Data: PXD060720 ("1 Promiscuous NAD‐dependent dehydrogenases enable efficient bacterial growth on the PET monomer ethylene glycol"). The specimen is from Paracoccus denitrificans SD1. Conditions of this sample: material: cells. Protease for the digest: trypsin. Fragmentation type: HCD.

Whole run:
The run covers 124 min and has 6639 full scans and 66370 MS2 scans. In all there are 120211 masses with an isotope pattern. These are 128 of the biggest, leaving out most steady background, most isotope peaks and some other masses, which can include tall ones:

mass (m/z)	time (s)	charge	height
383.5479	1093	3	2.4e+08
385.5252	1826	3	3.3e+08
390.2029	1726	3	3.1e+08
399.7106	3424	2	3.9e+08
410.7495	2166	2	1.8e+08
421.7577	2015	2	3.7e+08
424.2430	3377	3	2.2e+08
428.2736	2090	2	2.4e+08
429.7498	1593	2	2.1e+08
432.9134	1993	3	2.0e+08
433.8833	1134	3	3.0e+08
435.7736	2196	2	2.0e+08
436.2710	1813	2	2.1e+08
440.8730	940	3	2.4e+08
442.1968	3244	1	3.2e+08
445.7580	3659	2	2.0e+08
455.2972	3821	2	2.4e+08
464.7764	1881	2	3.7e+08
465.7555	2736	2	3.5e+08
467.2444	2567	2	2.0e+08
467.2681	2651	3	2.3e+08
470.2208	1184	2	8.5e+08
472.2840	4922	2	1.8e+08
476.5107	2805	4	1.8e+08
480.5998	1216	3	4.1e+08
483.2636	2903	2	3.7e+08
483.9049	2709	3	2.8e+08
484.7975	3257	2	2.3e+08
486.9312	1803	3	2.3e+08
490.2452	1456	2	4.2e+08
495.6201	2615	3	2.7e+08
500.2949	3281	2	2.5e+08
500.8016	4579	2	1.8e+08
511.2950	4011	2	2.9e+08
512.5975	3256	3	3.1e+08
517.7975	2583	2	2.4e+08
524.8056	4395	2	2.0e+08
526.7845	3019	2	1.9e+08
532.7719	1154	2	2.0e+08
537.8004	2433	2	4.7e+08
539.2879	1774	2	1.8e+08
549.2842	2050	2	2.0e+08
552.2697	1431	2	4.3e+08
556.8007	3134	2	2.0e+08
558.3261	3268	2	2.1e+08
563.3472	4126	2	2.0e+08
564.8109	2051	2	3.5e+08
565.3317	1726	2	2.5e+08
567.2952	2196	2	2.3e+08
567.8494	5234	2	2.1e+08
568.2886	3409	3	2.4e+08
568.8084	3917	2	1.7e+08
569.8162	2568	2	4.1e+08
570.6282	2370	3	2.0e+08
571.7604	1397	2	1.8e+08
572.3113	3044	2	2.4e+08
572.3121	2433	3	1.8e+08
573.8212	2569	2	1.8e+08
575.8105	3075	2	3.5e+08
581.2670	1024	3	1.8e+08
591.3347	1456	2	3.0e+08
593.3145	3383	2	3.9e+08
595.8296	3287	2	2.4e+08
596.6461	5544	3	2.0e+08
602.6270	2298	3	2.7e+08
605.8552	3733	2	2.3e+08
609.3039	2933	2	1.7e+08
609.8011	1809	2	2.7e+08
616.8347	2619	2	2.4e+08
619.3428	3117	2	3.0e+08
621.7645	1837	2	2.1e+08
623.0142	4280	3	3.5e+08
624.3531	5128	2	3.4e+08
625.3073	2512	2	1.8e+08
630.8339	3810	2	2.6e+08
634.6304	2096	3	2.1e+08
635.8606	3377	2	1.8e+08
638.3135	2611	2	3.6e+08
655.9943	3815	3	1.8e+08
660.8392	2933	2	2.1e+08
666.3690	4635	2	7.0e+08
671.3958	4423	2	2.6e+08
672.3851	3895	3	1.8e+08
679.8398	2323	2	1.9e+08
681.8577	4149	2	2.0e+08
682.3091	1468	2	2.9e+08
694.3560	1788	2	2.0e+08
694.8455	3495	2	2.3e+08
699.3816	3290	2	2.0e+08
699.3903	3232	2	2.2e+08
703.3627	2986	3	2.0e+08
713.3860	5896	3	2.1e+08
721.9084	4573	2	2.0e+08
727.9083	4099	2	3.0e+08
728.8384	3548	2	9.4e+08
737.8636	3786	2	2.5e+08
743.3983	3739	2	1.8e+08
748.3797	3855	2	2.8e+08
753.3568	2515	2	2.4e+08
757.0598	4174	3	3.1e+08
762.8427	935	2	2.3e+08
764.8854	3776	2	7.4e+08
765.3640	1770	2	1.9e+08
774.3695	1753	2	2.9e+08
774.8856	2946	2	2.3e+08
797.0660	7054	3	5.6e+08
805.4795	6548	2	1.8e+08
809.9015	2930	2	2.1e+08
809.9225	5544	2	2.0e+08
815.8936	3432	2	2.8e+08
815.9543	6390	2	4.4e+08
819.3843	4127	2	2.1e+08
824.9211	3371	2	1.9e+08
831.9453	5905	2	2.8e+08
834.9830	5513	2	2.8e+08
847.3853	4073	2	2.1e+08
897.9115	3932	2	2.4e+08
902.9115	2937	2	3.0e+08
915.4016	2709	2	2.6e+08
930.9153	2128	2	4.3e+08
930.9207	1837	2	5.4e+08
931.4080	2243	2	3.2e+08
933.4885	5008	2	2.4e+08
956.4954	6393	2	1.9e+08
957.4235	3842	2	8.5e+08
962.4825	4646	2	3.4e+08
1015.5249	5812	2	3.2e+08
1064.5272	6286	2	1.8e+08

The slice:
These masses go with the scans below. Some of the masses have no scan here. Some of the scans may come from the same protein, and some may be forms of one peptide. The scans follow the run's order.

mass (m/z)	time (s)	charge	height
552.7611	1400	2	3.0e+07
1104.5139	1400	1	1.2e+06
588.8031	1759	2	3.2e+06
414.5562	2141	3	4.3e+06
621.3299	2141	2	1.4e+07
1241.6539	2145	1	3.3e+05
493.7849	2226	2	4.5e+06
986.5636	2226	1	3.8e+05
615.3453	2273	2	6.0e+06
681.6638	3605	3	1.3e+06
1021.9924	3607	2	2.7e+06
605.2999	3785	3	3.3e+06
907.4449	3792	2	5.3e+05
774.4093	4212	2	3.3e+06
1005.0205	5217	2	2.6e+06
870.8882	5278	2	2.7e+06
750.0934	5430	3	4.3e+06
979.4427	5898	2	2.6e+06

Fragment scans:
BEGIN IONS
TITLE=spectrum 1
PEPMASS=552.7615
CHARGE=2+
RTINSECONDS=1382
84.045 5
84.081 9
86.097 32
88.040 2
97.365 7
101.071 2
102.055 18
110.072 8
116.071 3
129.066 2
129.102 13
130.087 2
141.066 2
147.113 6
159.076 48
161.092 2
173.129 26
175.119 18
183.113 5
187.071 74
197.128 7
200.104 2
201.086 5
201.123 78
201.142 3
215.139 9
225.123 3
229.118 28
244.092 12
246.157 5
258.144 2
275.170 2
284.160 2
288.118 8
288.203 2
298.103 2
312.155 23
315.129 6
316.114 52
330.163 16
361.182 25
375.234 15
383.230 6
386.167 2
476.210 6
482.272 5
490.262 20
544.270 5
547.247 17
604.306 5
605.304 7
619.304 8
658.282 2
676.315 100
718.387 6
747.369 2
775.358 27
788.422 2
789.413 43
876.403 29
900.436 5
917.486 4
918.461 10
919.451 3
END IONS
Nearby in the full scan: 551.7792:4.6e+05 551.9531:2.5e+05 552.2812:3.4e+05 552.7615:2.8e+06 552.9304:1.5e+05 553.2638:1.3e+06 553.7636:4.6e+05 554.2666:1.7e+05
Best match: DLTVEADGER
Posterior probability: 99%
Assignments:
175.119: y1
361.182: y3
476.210: y4
547.247: y5
775.358: y7
876.403: y8
229.118: b2
330.163: b3
658.282: y6-H2O
312.155: b3-H2O
88.040: a1
201.123: a2
244.092: int(ADG)
298.103: int(EAD-H2O)
316.114: int(EAD)
84.045: imm E-H2O
86.097: imm L/I
102.055: imm E

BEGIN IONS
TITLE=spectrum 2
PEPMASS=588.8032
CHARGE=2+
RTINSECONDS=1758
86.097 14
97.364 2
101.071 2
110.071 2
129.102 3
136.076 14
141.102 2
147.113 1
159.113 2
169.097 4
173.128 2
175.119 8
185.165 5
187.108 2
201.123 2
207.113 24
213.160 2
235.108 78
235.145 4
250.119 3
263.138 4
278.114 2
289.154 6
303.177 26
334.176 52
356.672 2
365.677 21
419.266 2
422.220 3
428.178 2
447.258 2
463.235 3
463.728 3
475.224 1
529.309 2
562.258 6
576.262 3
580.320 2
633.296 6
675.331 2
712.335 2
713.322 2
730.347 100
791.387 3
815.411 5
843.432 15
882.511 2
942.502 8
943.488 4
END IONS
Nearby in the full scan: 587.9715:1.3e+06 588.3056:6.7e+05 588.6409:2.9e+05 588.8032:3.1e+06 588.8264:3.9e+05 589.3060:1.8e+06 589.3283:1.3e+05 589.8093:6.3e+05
Best match: AYVLPASGDQR
Posterior probability: 99%
Assignments:
175.119: y1
303.177: y2
475.224: y4
562.258: y5
633.296: y6
730.347: y7
365.677: y7^2
843.432: y8
422.220: y8^2
942.502: y9
235.108: b2
334.176: b3
447.258: b4
712.335: y7-H2O
713.322: y7-NH3
356.672: y7-H2O^2
207.113: a2
419.266: a4
141.102: int(PA-CO)
169.097: int(PA)
185.165: int(VL-CO)
213.160: int(VL)
235.145: int(YV-CO)
263.138: int(YV)
428.178: int(PASGD)
86.097: imm L/I
101.071: imm Q
136.076: imm Y

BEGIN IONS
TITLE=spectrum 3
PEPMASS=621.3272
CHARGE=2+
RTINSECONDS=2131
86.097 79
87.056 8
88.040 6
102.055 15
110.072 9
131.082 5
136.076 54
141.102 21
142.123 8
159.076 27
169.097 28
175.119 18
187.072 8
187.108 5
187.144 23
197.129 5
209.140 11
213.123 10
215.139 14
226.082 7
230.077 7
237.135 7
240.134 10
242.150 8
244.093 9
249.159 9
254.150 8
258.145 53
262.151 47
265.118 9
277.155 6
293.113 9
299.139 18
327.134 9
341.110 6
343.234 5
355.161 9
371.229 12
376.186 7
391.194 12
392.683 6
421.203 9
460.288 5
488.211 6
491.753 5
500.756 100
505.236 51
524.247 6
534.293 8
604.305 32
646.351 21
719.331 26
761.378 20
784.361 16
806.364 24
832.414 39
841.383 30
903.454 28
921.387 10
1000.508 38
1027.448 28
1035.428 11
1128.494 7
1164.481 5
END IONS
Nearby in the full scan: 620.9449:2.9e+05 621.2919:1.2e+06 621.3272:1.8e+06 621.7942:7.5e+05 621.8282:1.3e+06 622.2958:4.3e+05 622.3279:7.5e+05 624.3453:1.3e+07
Best match: AGLPAADGETLAR
Posterior probability: 99%
Assignments:
175.119: y1
460.288: y4
646.351: y6
761.378: y7
832.414: y8
903.454: y9
1000.508: y10
500.756: y10^2
242.150: b3
491.753: y10-H2O^2
240.134: int(PAA)
244.093: int(ADG)
355.161: int(PAAD)
86.097: imm L/I
88.040: imm D
102.055: imm E
Probably co-isolated: LTGEGPYFDSR/2 at m/z 621.29, with b2 215.139, y2 262.151, y4 524.247, y6 784.361, y7 841.383, y9 1027.448, y10 1128.494

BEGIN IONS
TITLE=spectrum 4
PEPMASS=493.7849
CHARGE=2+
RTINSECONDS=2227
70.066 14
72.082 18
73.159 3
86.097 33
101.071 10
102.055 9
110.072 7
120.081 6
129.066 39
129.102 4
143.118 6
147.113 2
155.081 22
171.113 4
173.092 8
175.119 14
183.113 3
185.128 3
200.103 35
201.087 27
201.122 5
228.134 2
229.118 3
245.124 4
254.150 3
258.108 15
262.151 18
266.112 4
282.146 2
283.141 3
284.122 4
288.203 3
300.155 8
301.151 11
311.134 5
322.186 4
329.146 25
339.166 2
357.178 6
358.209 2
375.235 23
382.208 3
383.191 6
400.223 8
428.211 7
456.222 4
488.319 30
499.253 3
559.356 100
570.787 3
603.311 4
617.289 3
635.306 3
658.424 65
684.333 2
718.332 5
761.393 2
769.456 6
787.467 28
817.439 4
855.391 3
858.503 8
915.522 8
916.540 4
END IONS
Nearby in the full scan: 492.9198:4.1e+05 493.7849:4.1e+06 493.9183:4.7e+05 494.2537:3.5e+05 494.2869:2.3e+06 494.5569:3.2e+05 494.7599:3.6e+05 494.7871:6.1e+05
Best match: AGAEVALISR
Posterior probability: 99%
Assignments:
175.119: y1
262.151: y2
375.235: y3
488.319: y4
559.356: y5
658.424: y6
787.467: y7
858.503: y8
915.522: y9
129.066: b2
200.103: b3
329.146: b4
428.211: b5
499.253: b6
245.124: y2-NH3
358.209: y3-NH3
769.456: y7-H2O
311.134: b4-H2O
101.071: a2
301.151: a4
143.118: int(VA-CO)
171.113: int(VA)
173.092: int(AE-CO)
183.113: int(IS-H2O)
185.128: int(AL)
201.087: int(AE)
201.122: int(IS)
229.118: int(EV)
258.108: int(GAE)
282.146: int(AEV-H2O)
300.155: int(AEV)
357.178: int(GAEV)
72.082: imm V
86.097: imm L/I
102.055: imm E

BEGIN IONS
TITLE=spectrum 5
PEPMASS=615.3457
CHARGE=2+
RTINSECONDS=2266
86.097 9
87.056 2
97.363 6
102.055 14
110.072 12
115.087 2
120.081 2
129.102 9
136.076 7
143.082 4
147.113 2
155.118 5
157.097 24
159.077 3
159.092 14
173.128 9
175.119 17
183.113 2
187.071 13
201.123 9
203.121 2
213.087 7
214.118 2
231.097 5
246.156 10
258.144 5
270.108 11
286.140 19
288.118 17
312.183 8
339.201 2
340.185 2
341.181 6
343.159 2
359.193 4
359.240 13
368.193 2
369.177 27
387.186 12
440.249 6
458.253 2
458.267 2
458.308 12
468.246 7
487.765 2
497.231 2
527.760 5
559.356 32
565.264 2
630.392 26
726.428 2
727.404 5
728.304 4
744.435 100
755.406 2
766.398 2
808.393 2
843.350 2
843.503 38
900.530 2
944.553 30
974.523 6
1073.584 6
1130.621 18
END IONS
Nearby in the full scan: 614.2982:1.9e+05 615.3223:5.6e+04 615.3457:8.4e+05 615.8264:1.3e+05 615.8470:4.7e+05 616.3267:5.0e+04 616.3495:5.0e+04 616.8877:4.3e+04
Best match: VGETVNATVLAR
Posterior probability: 99%
Assignments:
175.119: y1
246.156: y2
359.240: y3
458.308: y4
559.356: y5
630.392: y6
744.435: y7
843.503: y8
944.553: y9
1073.584: y10
1130.621: y11
157.097: b2
286.140: b3
387.186: b4
726.428: y7-H2O
727.404: y7-NH3
369.177: b4-H2O
468.246: b5-H2O
129.102: a2
258.144: a3
359.193: a4
159.077: int(GE-CO)
173.128: int(TV-CO)
183.113: int(TV-H2O)
187.071: int(GE)
201.123: int(TV)
213.087: int(ET-H2O)
214.118: int(VN)
231.097: int(ET)
270.108: int(GET-H2O)
288.118: int(GET)
86.097: imm L/I
87.056: imm N
102.055: imm E

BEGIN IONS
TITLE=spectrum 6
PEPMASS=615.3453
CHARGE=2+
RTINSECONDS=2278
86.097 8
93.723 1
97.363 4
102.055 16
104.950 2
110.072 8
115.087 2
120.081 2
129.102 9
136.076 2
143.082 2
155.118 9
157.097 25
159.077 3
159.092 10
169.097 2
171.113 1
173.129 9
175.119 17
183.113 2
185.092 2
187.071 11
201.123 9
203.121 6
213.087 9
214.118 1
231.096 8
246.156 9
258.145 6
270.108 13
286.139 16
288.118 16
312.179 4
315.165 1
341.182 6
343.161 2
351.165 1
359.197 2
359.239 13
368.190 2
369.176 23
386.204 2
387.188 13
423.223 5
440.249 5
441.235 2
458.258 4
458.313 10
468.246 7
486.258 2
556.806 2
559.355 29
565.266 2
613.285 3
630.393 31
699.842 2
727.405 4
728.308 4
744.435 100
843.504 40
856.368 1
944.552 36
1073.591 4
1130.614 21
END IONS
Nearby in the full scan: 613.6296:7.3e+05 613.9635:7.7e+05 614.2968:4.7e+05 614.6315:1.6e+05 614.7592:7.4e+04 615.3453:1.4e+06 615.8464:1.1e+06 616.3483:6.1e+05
Same precursor as scan 5 and at about the same time. Shared peaks include that scan's y4, y5, y6, y7, y8, y9, y10 and y11.
Best match: VGETVNATVLAR
Posterior probability: 99%
Assignments:
175.119: y1
246.156: y2
359.239: y3
458.313: y4
559.355: y5
630.393: y6
744.435: y7
843.504: y8
944.552: y9
1073.591: y10
1130.614: y11
157.097: b2
286.139: b3
387.188: b4
486.258: b5
727.405: y7-NH3
556.806: y11-H2O^2
369.176: b4-H2O
468.246: b5-H2O
129.102: a2
258.145: a3
458.258: a5
159.077: int(GE-CO)
173.129: int(TV-CO)
183.113: int(TV-H2O)
187.071: int(GE)
201.123: int(TV)
213.087: int(ET-H2O)
214.118: int(VN)
231.096: int(ET)
270.108: int(GET-H2O)
288.118: int(GET)
315.165: int(TVN)
386.204: int(TVNA)
86.097: imm L/I
102.055: imm E

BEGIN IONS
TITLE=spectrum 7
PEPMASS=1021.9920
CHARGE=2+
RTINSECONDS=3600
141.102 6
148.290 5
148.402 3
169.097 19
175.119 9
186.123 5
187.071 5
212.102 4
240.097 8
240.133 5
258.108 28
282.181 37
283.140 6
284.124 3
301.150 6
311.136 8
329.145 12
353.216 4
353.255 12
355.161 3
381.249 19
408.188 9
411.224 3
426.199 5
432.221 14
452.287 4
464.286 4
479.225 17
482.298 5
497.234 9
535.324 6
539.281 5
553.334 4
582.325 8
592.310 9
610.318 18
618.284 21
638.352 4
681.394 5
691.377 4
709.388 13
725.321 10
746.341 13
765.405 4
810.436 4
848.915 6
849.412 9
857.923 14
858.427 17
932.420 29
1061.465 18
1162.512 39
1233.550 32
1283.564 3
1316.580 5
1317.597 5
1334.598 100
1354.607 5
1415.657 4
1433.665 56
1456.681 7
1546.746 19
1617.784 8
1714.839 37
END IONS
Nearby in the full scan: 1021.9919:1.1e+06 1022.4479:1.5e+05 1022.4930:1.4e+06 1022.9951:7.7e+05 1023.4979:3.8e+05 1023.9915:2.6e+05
Best match: EGAAPALVTATEWQGEGAER
Posterior probability: 99%
Assignments:
175.119: y1
432.221: y4
618.284: y6
746.341: y7
932.420: y8
1061.465: y9
1162.512: y10
1233.550: y11
1334.598: y12
1433.665: y13
1546.746: y14
1617.784: y15
1714.839: y16
857.923: y16^2
187.071: b2
258.108: b3
329.145: b4
426.199: b5
497.234: b6
610.318: b7
709.388: b8
810.436: b9
1316.580: y12-H2O
1415.657: y13-H2O
848.915: y16-H2O^2
849.412: y16-NH3^2
240.097: b3-H2O
311.136: b4-H2O
408.188: b5-H2O
479.225: b6-H2O
592.310: b7-H2O
691.377: b8-H2O
301.150: a4
582.325: a7
681.394: a8
141.102: int(AP-CO)
169.097: int(AP)
240.133: int(AAP)
282.181: int(PAL)
353.216: int(APAL)
381.249: int(PALV)
482.298: int(PALVT)
553.334: int(PALVTA)
858.427: y16^2 isotope

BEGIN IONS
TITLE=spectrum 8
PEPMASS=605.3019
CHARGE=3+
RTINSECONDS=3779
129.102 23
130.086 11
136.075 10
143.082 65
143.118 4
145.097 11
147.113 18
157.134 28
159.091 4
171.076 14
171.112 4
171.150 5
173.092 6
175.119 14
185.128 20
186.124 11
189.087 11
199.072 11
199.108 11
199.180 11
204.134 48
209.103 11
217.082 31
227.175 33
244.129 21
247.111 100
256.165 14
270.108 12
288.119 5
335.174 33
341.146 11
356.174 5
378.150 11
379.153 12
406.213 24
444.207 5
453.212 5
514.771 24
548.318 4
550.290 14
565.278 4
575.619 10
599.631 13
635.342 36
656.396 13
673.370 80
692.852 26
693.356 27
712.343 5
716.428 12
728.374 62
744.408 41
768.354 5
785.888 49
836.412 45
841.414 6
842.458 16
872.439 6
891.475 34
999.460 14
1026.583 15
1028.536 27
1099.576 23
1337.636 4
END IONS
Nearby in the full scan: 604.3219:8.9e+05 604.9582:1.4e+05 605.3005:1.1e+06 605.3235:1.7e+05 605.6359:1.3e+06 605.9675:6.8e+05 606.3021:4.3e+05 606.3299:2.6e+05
Best match: AATDADGIAHFAPGLAMGK
Posterior probability: 99%
Assignments:
147.113: y1
204.134: y2
335.174: y3
406.213: y4
673.370: y7
744.408: y8
891.475: y9
1028.536: y10
514.771: y10^2
1099.576: y11
550.290: y11^2
635.342: y13^2
692.852: y14^2
728.374: y15^2
785.888: y16^2
836.412: y17^2
143.082: b2
244.129: b3
129.102: y1-H2O
130.086: y1-NH3
186.124: y2-H2O
341.146: b4-H2O
768.354: b9-H2O
453.212: b10-H2O^2
599.631: p-NH3^3
143.118: int(GI-CO)
145.097: int(AT-CO)
171.112: int(GI)
173.092: int(AT)
189.087: int(TD-CO)
199.072: int(TD-H2O)
209.103: int(AH)
217.082: int(TD)
270.108: int(ATD-H2O)
288.119: int(ATD)
356.174: int(AHF)
693.356: y14^2 isotope
Probably co-isolated: AIALGEPEGLIK/2 at m/z 605.86, with b2 185.128, b3 256.165, y6 656.396, y8 842.458, y10 1026.583

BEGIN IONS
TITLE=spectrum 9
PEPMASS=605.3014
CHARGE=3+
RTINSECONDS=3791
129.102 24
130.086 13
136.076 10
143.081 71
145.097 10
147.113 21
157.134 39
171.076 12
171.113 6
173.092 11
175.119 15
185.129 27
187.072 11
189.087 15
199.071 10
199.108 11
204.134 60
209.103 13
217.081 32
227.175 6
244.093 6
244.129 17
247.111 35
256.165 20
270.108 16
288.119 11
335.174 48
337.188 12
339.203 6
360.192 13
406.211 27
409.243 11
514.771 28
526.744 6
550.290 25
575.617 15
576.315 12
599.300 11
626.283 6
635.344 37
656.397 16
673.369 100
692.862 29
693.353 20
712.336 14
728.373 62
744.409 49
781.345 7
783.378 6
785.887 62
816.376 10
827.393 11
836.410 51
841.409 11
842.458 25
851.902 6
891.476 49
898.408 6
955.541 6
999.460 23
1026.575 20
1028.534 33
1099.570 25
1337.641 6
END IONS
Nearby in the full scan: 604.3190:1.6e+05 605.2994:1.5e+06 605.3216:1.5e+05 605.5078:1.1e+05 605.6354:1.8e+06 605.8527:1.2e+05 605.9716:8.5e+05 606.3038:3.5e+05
Same precursor as scan 8 and at about the same time. Shared peaks include scan 8's y10, y10^2, y11, y11^2, y13^2, y15^2, y16^2 and y17^2.
Best match: AATDADGIAHFAPGLAMGK
Posterior probability: 99%
Assignments:
147.113: y1
204.134: y2
335.174: y3
406.211: y4
576.315: y6
673.369: y7
337.188: y7^2
744.409: y8
891.476: y9
1028.534: y10
514.771: y10^2
1099.570: y11
550.290: y11^2
635.344: y13^2
728.373: y15^2
785.887: y16^2
836.410: y17^2
143.081: b2
244.129: b3
129.102: y1-H2O
130.086: y1-NH3
526.744: b11-H2O^2
599.300: p-H2O^3
145.097: int(AT-CO)
171.113: int(GI)
173.092: int(AT)
187.072: int(DA)
189.087: int(TD-CO)
199.071: int(TD-H2O)
209.103: int(AH)
217.081: int(TD)
244.093: int(ADG)
270.108: int(ATD-H2O)
288.119: int(ATD)
339.203: int(APGL)
Probably co-isolated: AIALGEPEGLIK/2 at m/z 605.86, with b2 185.129, b3 256.165, y6 656.397, y8 842.458, y9 955.541

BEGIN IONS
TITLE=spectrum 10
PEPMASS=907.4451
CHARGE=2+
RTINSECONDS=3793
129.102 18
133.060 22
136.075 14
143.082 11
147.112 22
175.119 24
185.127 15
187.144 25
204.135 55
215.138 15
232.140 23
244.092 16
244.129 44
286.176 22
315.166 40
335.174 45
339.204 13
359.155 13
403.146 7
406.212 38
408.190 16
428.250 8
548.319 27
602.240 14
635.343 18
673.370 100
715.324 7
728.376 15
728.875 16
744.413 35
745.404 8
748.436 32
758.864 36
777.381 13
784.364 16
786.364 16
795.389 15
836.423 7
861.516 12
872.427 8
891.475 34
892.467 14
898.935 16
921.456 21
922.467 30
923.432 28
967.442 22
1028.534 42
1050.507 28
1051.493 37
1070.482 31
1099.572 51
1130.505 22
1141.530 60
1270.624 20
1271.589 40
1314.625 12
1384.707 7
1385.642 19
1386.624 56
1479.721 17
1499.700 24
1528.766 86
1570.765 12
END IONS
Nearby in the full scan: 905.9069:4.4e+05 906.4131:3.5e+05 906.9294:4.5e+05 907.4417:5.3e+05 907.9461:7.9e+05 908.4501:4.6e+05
The same neutral mass as scan 9, at another charge and at about the same time. Shared peaks include that scan's y4, y7, y8, y9, y10, y11, y13^2 and y15^2.
Best match: AATDADGIAHFAPGLAMGK
Posterior probability: 99%
Assignments:
147.112: y1
204.135: y2
335.174: y3
406.212: y4
673.370: y7
744.413: y8
891.475: y9
1028.534: y10
1099.572: y11
635.343: y13^2
1384.707: y14
728.376: y15^2
1570.765: y16
143.082: b2
244.129: b3
359.155: b4
602.240: b7
715.324: b8
786.364: b9
923.432: b10
1070.482: b11
1141.530: b12
1479.721: b16
129.102: y1-H2O
777.381: y16-NH3^2
898.935: p-NH3^2
185.127: int(IA)
244.092: int(ADG)
339.204: int(APGL)
403.146: int(TDAD)
728.875: y15^2 isotope

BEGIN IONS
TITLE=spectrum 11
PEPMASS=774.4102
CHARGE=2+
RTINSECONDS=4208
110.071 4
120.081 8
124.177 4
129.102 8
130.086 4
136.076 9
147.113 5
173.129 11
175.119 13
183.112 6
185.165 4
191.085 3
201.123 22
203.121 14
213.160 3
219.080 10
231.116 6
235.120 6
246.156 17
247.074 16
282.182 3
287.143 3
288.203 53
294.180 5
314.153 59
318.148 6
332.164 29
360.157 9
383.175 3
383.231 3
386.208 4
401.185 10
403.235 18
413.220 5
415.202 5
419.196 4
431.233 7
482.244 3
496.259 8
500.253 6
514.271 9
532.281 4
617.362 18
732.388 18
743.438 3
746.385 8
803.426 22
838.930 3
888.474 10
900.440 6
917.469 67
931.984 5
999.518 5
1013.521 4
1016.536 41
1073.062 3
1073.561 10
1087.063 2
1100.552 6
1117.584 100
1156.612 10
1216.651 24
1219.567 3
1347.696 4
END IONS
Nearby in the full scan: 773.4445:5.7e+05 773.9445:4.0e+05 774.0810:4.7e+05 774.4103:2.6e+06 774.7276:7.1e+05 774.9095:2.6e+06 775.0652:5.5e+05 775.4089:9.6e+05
Best match: LSMVTVNADTIDLR
Posterior probability: 99%
Assignments:
175.119: y1
288.203: y2
617.362: y5
732.388: y6
803.426: y7
917.469: y8
1016.536: y9
1117.584: y10
1216.651: y11
1347.696: y12
201.123: b2
332.164: b3
431.233: b4
532.281: b5
386.208: y3-NH3
900.440: y8-NH3
999.518: y9-NH3
1100.552: y10-NH3
183.112: b2-H2O
314.153: b3-H2O
413.220: b4-H2O
514.271: b5-H2O
173.129: a2
403.235: a4
191.085: int(SM-CO)
203.121: int(MV-CO)
219.080: int(SM)
231.116: int(MV)
318.148: int(SMV)
419.196: int(SMVT)

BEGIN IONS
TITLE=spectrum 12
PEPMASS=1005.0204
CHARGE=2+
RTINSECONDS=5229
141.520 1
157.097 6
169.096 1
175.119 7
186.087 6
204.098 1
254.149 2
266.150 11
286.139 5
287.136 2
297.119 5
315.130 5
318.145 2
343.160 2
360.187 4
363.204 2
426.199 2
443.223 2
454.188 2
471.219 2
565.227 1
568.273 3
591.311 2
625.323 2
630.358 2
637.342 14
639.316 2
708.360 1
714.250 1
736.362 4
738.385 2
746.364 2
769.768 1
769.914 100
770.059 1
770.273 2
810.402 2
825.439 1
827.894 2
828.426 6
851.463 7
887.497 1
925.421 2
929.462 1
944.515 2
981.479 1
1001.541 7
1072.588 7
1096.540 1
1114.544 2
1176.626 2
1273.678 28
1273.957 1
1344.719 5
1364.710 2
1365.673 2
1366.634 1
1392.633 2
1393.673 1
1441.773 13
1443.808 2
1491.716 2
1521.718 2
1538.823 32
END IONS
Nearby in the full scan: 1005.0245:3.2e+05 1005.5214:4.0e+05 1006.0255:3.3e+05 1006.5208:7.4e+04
Best match: GVEGQPPAPPIDLFVTTDR
Posterior probability: 99%
Assignments:
175.119: y1
591.311: y5
738.385: y6
851.463: y7
1176.626: y10
1273.678: y11
637.342: y11^2
1344.719: y12
1441.773: y13
1538.823: y14
769.914: y14^2
157.097: b2
286.139: b3
343.160: b4
471.219: b5
568.273: b6
736.362: b8
443.223: a5
169.096: int(PA)
186.087: int(GQ)
266.150: int(PPA)
297.119: int(EGQ-H2O)
315.130: int(EGQ)
363.204: int(PPAP)

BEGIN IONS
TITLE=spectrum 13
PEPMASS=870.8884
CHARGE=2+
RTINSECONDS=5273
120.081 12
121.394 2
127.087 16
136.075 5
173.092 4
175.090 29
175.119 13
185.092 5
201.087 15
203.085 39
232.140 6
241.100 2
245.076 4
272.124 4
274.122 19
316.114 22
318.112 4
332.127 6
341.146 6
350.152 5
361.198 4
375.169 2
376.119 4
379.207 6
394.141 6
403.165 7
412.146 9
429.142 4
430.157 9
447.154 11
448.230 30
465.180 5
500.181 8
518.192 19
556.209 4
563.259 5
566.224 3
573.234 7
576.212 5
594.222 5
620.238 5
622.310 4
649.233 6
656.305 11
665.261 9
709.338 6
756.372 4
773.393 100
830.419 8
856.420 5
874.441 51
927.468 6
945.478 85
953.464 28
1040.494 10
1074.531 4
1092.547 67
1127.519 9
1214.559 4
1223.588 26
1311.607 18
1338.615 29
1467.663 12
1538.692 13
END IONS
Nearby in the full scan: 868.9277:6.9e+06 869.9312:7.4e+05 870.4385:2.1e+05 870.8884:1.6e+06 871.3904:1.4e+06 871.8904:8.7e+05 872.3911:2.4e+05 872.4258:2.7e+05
Best match: AMAEDMFATPLDSWR
Posterior probability: 99%
Assignments:
175.119: y1
361.198: y2
448.230: y3
563.259: y4
773.393: y6
874.441: y7
945.478: y8
1092.547: y9
1223.588: y10
1338.615: y11
1467.663: y12
1538.692: y13
203.085: b2
274.122: b3
403.165: b4
518.192: b5
649.233: b6
756.372: y6-NH3
927.468: y8-H2O
1074.531: y9-H2O
500.181: b5-H2O
175.090: a2
375.169: a4
173.092: int(AT)
201.087: int(AE)
245.076: int(ED)
316.114: int(AED)
332.127: int(MAE)
350.152: int(MFA)
376.119: int(EDM)
394.141: int(DMF)
447.154: int(MAED)
465.180: int(DMFA)
120.081: imm F

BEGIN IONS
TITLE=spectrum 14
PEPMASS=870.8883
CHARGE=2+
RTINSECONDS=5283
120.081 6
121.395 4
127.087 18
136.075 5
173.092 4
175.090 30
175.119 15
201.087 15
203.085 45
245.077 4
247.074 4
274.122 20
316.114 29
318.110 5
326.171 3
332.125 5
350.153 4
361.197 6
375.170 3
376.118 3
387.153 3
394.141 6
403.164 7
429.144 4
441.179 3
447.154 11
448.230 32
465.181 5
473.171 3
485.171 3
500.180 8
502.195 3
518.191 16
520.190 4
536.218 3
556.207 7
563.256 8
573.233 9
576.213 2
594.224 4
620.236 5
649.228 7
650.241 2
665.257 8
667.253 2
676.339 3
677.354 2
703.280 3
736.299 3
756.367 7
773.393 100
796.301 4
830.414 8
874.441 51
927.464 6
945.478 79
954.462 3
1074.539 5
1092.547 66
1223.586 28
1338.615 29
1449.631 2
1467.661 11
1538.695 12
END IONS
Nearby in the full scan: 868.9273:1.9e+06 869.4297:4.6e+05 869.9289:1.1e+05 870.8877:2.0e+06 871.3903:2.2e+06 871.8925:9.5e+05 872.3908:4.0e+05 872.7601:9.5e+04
The same precursor as scan 13 and at about the same time. Recurring here: scan 13's y6, y7, y8, y9, y10, y11, y12 and y13.
Best match: AMAEDMFATPLDSWR
Posterior probability: 99%
Assignments:
175.119: y1
361.197: y2
448.230: y3
563.256: y4
676.339: y5
773.393: y6
874.441: y7
945.478: y8
1092.547: y9
1223.586: y10
1338.615: y11
1467.661: y12
1538.695: y13
203.085: b2
274.122: b3
403.164: b4
518.191: b5
649.228: b6
796.301: b7
756.367: y6-NH3
927.464: y8-H2O
1074.539: y9-H2O
500.180: b5-H2O
175.090: a2
375.170: a4
173.092: int(AT)
201.087: int(AE)
245.077: int(ED)
247.074: int(DM)
316.114: int(AED)
326.171: int(PLD)
332.125: int(MAE)
350.153: int(MFA)
376.118: int(EDM)
394.141: int(DMF)
447.154: int(MAED)
465.181: int(DMFA)
120.081: imm F

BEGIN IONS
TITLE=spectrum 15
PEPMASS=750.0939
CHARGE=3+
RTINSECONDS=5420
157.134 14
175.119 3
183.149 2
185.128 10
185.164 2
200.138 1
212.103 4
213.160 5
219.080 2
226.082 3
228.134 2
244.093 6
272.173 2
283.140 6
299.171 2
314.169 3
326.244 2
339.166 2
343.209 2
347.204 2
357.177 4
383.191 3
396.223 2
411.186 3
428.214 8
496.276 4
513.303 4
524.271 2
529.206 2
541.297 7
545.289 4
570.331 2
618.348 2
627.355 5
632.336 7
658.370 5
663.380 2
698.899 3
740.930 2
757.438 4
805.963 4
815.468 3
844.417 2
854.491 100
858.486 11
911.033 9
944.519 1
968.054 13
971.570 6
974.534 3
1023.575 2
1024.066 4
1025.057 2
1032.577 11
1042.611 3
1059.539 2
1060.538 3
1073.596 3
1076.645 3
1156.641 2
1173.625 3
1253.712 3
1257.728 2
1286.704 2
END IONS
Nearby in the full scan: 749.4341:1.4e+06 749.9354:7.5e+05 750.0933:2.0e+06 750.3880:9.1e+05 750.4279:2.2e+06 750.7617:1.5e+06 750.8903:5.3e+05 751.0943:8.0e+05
Best match: ALENLPLTAVILRPDGVEATR
Posterior probability: 99%
Assignments:
175.119: y1
347.204: y3
632.336: y6
844.417: y8
663.380: y12^2
698.899: y13^2
805.963: y15^2
854.491: y16^2
911.033: y17^2
968.054: y18^2
1032.577: y19^2
185.128: b2
314.169: b3
428.214: b4
541.297: b5
1023.575: y19-H2O^2
1024.066: y19-NH3^2
411.186: b4-NH3
524.271: b5-NH3
157.134: a2
513.303: a5
185.164: int(VI-CO)
200.138: int(NL-CO)
213.160: int(VI)
226.082: int(EN-H2O)
228.134: int(NL)
244.093: int(EN)
326.244: int(VIL)
339.166: int(LEN-H2O)
357.177: int(LEN)
Probably co-isolated: DMPNALTVIAMAPR/2 at m/z 750.39, with y2 272.173, y3 343.209, b5 529.206, y5 545.289, y6 658.370, y7 757.438, y8 858.486, y9 971.570, y10 1042.611

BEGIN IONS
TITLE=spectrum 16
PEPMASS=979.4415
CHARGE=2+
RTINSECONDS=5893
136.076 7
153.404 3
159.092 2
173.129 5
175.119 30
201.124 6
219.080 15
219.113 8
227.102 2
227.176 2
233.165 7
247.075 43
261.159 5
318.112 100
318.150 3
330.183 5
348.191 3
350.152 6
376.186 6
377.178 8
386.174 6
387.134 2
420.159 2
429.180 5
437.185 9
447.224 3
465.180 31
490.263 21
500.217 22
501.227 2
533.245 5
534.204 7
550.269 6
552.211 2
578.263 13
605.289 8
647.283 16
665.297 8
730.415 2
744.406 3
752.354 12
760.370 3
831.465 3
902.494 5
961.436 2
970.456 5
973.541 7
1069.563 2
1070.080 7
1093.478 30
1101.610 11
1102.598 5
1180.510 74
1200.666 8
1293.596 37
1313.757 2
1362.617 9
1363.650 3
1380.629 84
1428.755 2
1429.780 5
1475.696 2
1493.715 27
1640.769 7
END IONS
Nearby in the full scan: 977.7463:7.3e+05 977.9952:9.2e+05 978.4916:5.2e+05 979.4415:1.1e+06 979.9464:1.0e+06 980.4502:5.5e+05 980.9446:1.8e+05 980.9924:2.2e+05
Best match: DMAFLSLSDPEFDLSDR
Posterior probability: 99%
Assignments:
175.119: y1
377.178: y3
490.263: y4
605.289: y5
752.354: y6
1093.478: y9
1180.510: y10
1293.596: y11
1380.629: y12
1493.715: y13
1640.769: y14
247.075: b2
318.112: b3
465.180: b4
578.263: b5
665.297: b6
1362.617: y12-H2O
1475.696: y13-H2O
647.283: b6-H2O
760.370: b7-H2O
219.080: a2
437.185: a4
550.269: a5
173.129: int(LS-CO)
201.124: int(LS)
219.113: int(AF)
227.102: int(PE)
233.165: int(FL-CO)
261.159: int(FL)
330.183: int(FLS-H2O)
348.191: int(FLS)
350.152: int(MAF)
376.186: int(FDL)

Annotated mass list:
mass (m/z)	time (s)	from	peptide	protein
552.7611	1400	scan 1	DLTVEADGER	Alpha-2-macroglobulin domain protein (A1B4L0)
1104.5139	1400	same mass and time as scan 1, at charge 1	DLTVEADGER	Alpha-2-macroglobulin domain protein (A1B4L0)
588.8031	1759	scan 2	AYVLPASGDQR	Alpha-2-macroglobulin domain protein (A1B4L0)
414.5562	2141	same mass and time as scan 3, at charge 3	AGLPAADGETLAR	Alpha-2-macroglobulin domain protein (A1B4L0)
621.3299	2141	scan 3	AGLPAADGETLAR	Alpha-2-macroglobulin domain protein (A1B4L0)
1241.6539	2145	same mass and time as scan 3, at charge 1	AGLPAADGETLAR	Alpha-2-macroglobulin domain protein (A1B4L0)
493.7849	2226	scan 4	AGAEVALISR	Alpha-2-macroglobulin domain protein (A1B4L0)
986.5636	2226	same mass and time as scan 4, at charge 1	AGAEVALISR	Alpha-2-macroglobulin domain protein (A1B4L0)
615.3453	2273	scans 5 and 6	VGETVNATVLAR	Alpha-2-macroglobulin domain protein (A1B4L0)
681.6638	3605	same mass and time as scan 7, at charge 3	EGAAPALVTATEWQGEGAER	Alpha-2-macroglobulin domain protein (A1B4L0)
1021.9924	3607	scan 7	EGAAPALVTATEWQGEGAER	Alpha-2-macroglobulin domain protein (A1B4L0)
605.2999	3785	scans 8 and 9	AATDADGIAHFAPGLAMGK	Alpha-2-macroglobulin domain protein (A1B4L0)
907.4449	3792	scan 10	AATDADGIAHFAPGLAMGK	Alpha-2-macroglobulin domain protein (A1B4L0)
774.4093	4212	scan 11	LSMVTVNADTIDLR	Alpha-2-macroglobulin domain protein (A1B4L0)
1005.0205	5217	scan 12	GVEGQPPAPPIDLFVTTDR	Alpha-2-macroglobulin domain protein (A1B4L0)
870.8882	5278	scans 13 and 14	AMAEDMFATPLDSWR	Alpha-2-macroglobulin domain protein (A1B4L0)
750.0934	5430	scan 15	ALENLPLTAVILRPDGVEATR	Alpha-2-macroglobulin domain protein (A1B4L0)
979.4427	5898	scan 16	DMAFLSLSDPEFDLSDR	Alpha-2-macroglobulin domain protein (A1B4L0)

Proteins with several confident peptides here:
- Scans 1, 2, 3, 4, 5, 6, 7, 8, 9, 10, 11, 12, 13, 14, 15 and 16: 12 peptides of Alpha-2-macroglobulin domain protein (Pden_2364, A1B4L0). These scans cover residues 312-321, 339-351, 372-396, 408-422, 523-532, 540-578, 582-617, 622-633 and 639-659 of its 1833 residues.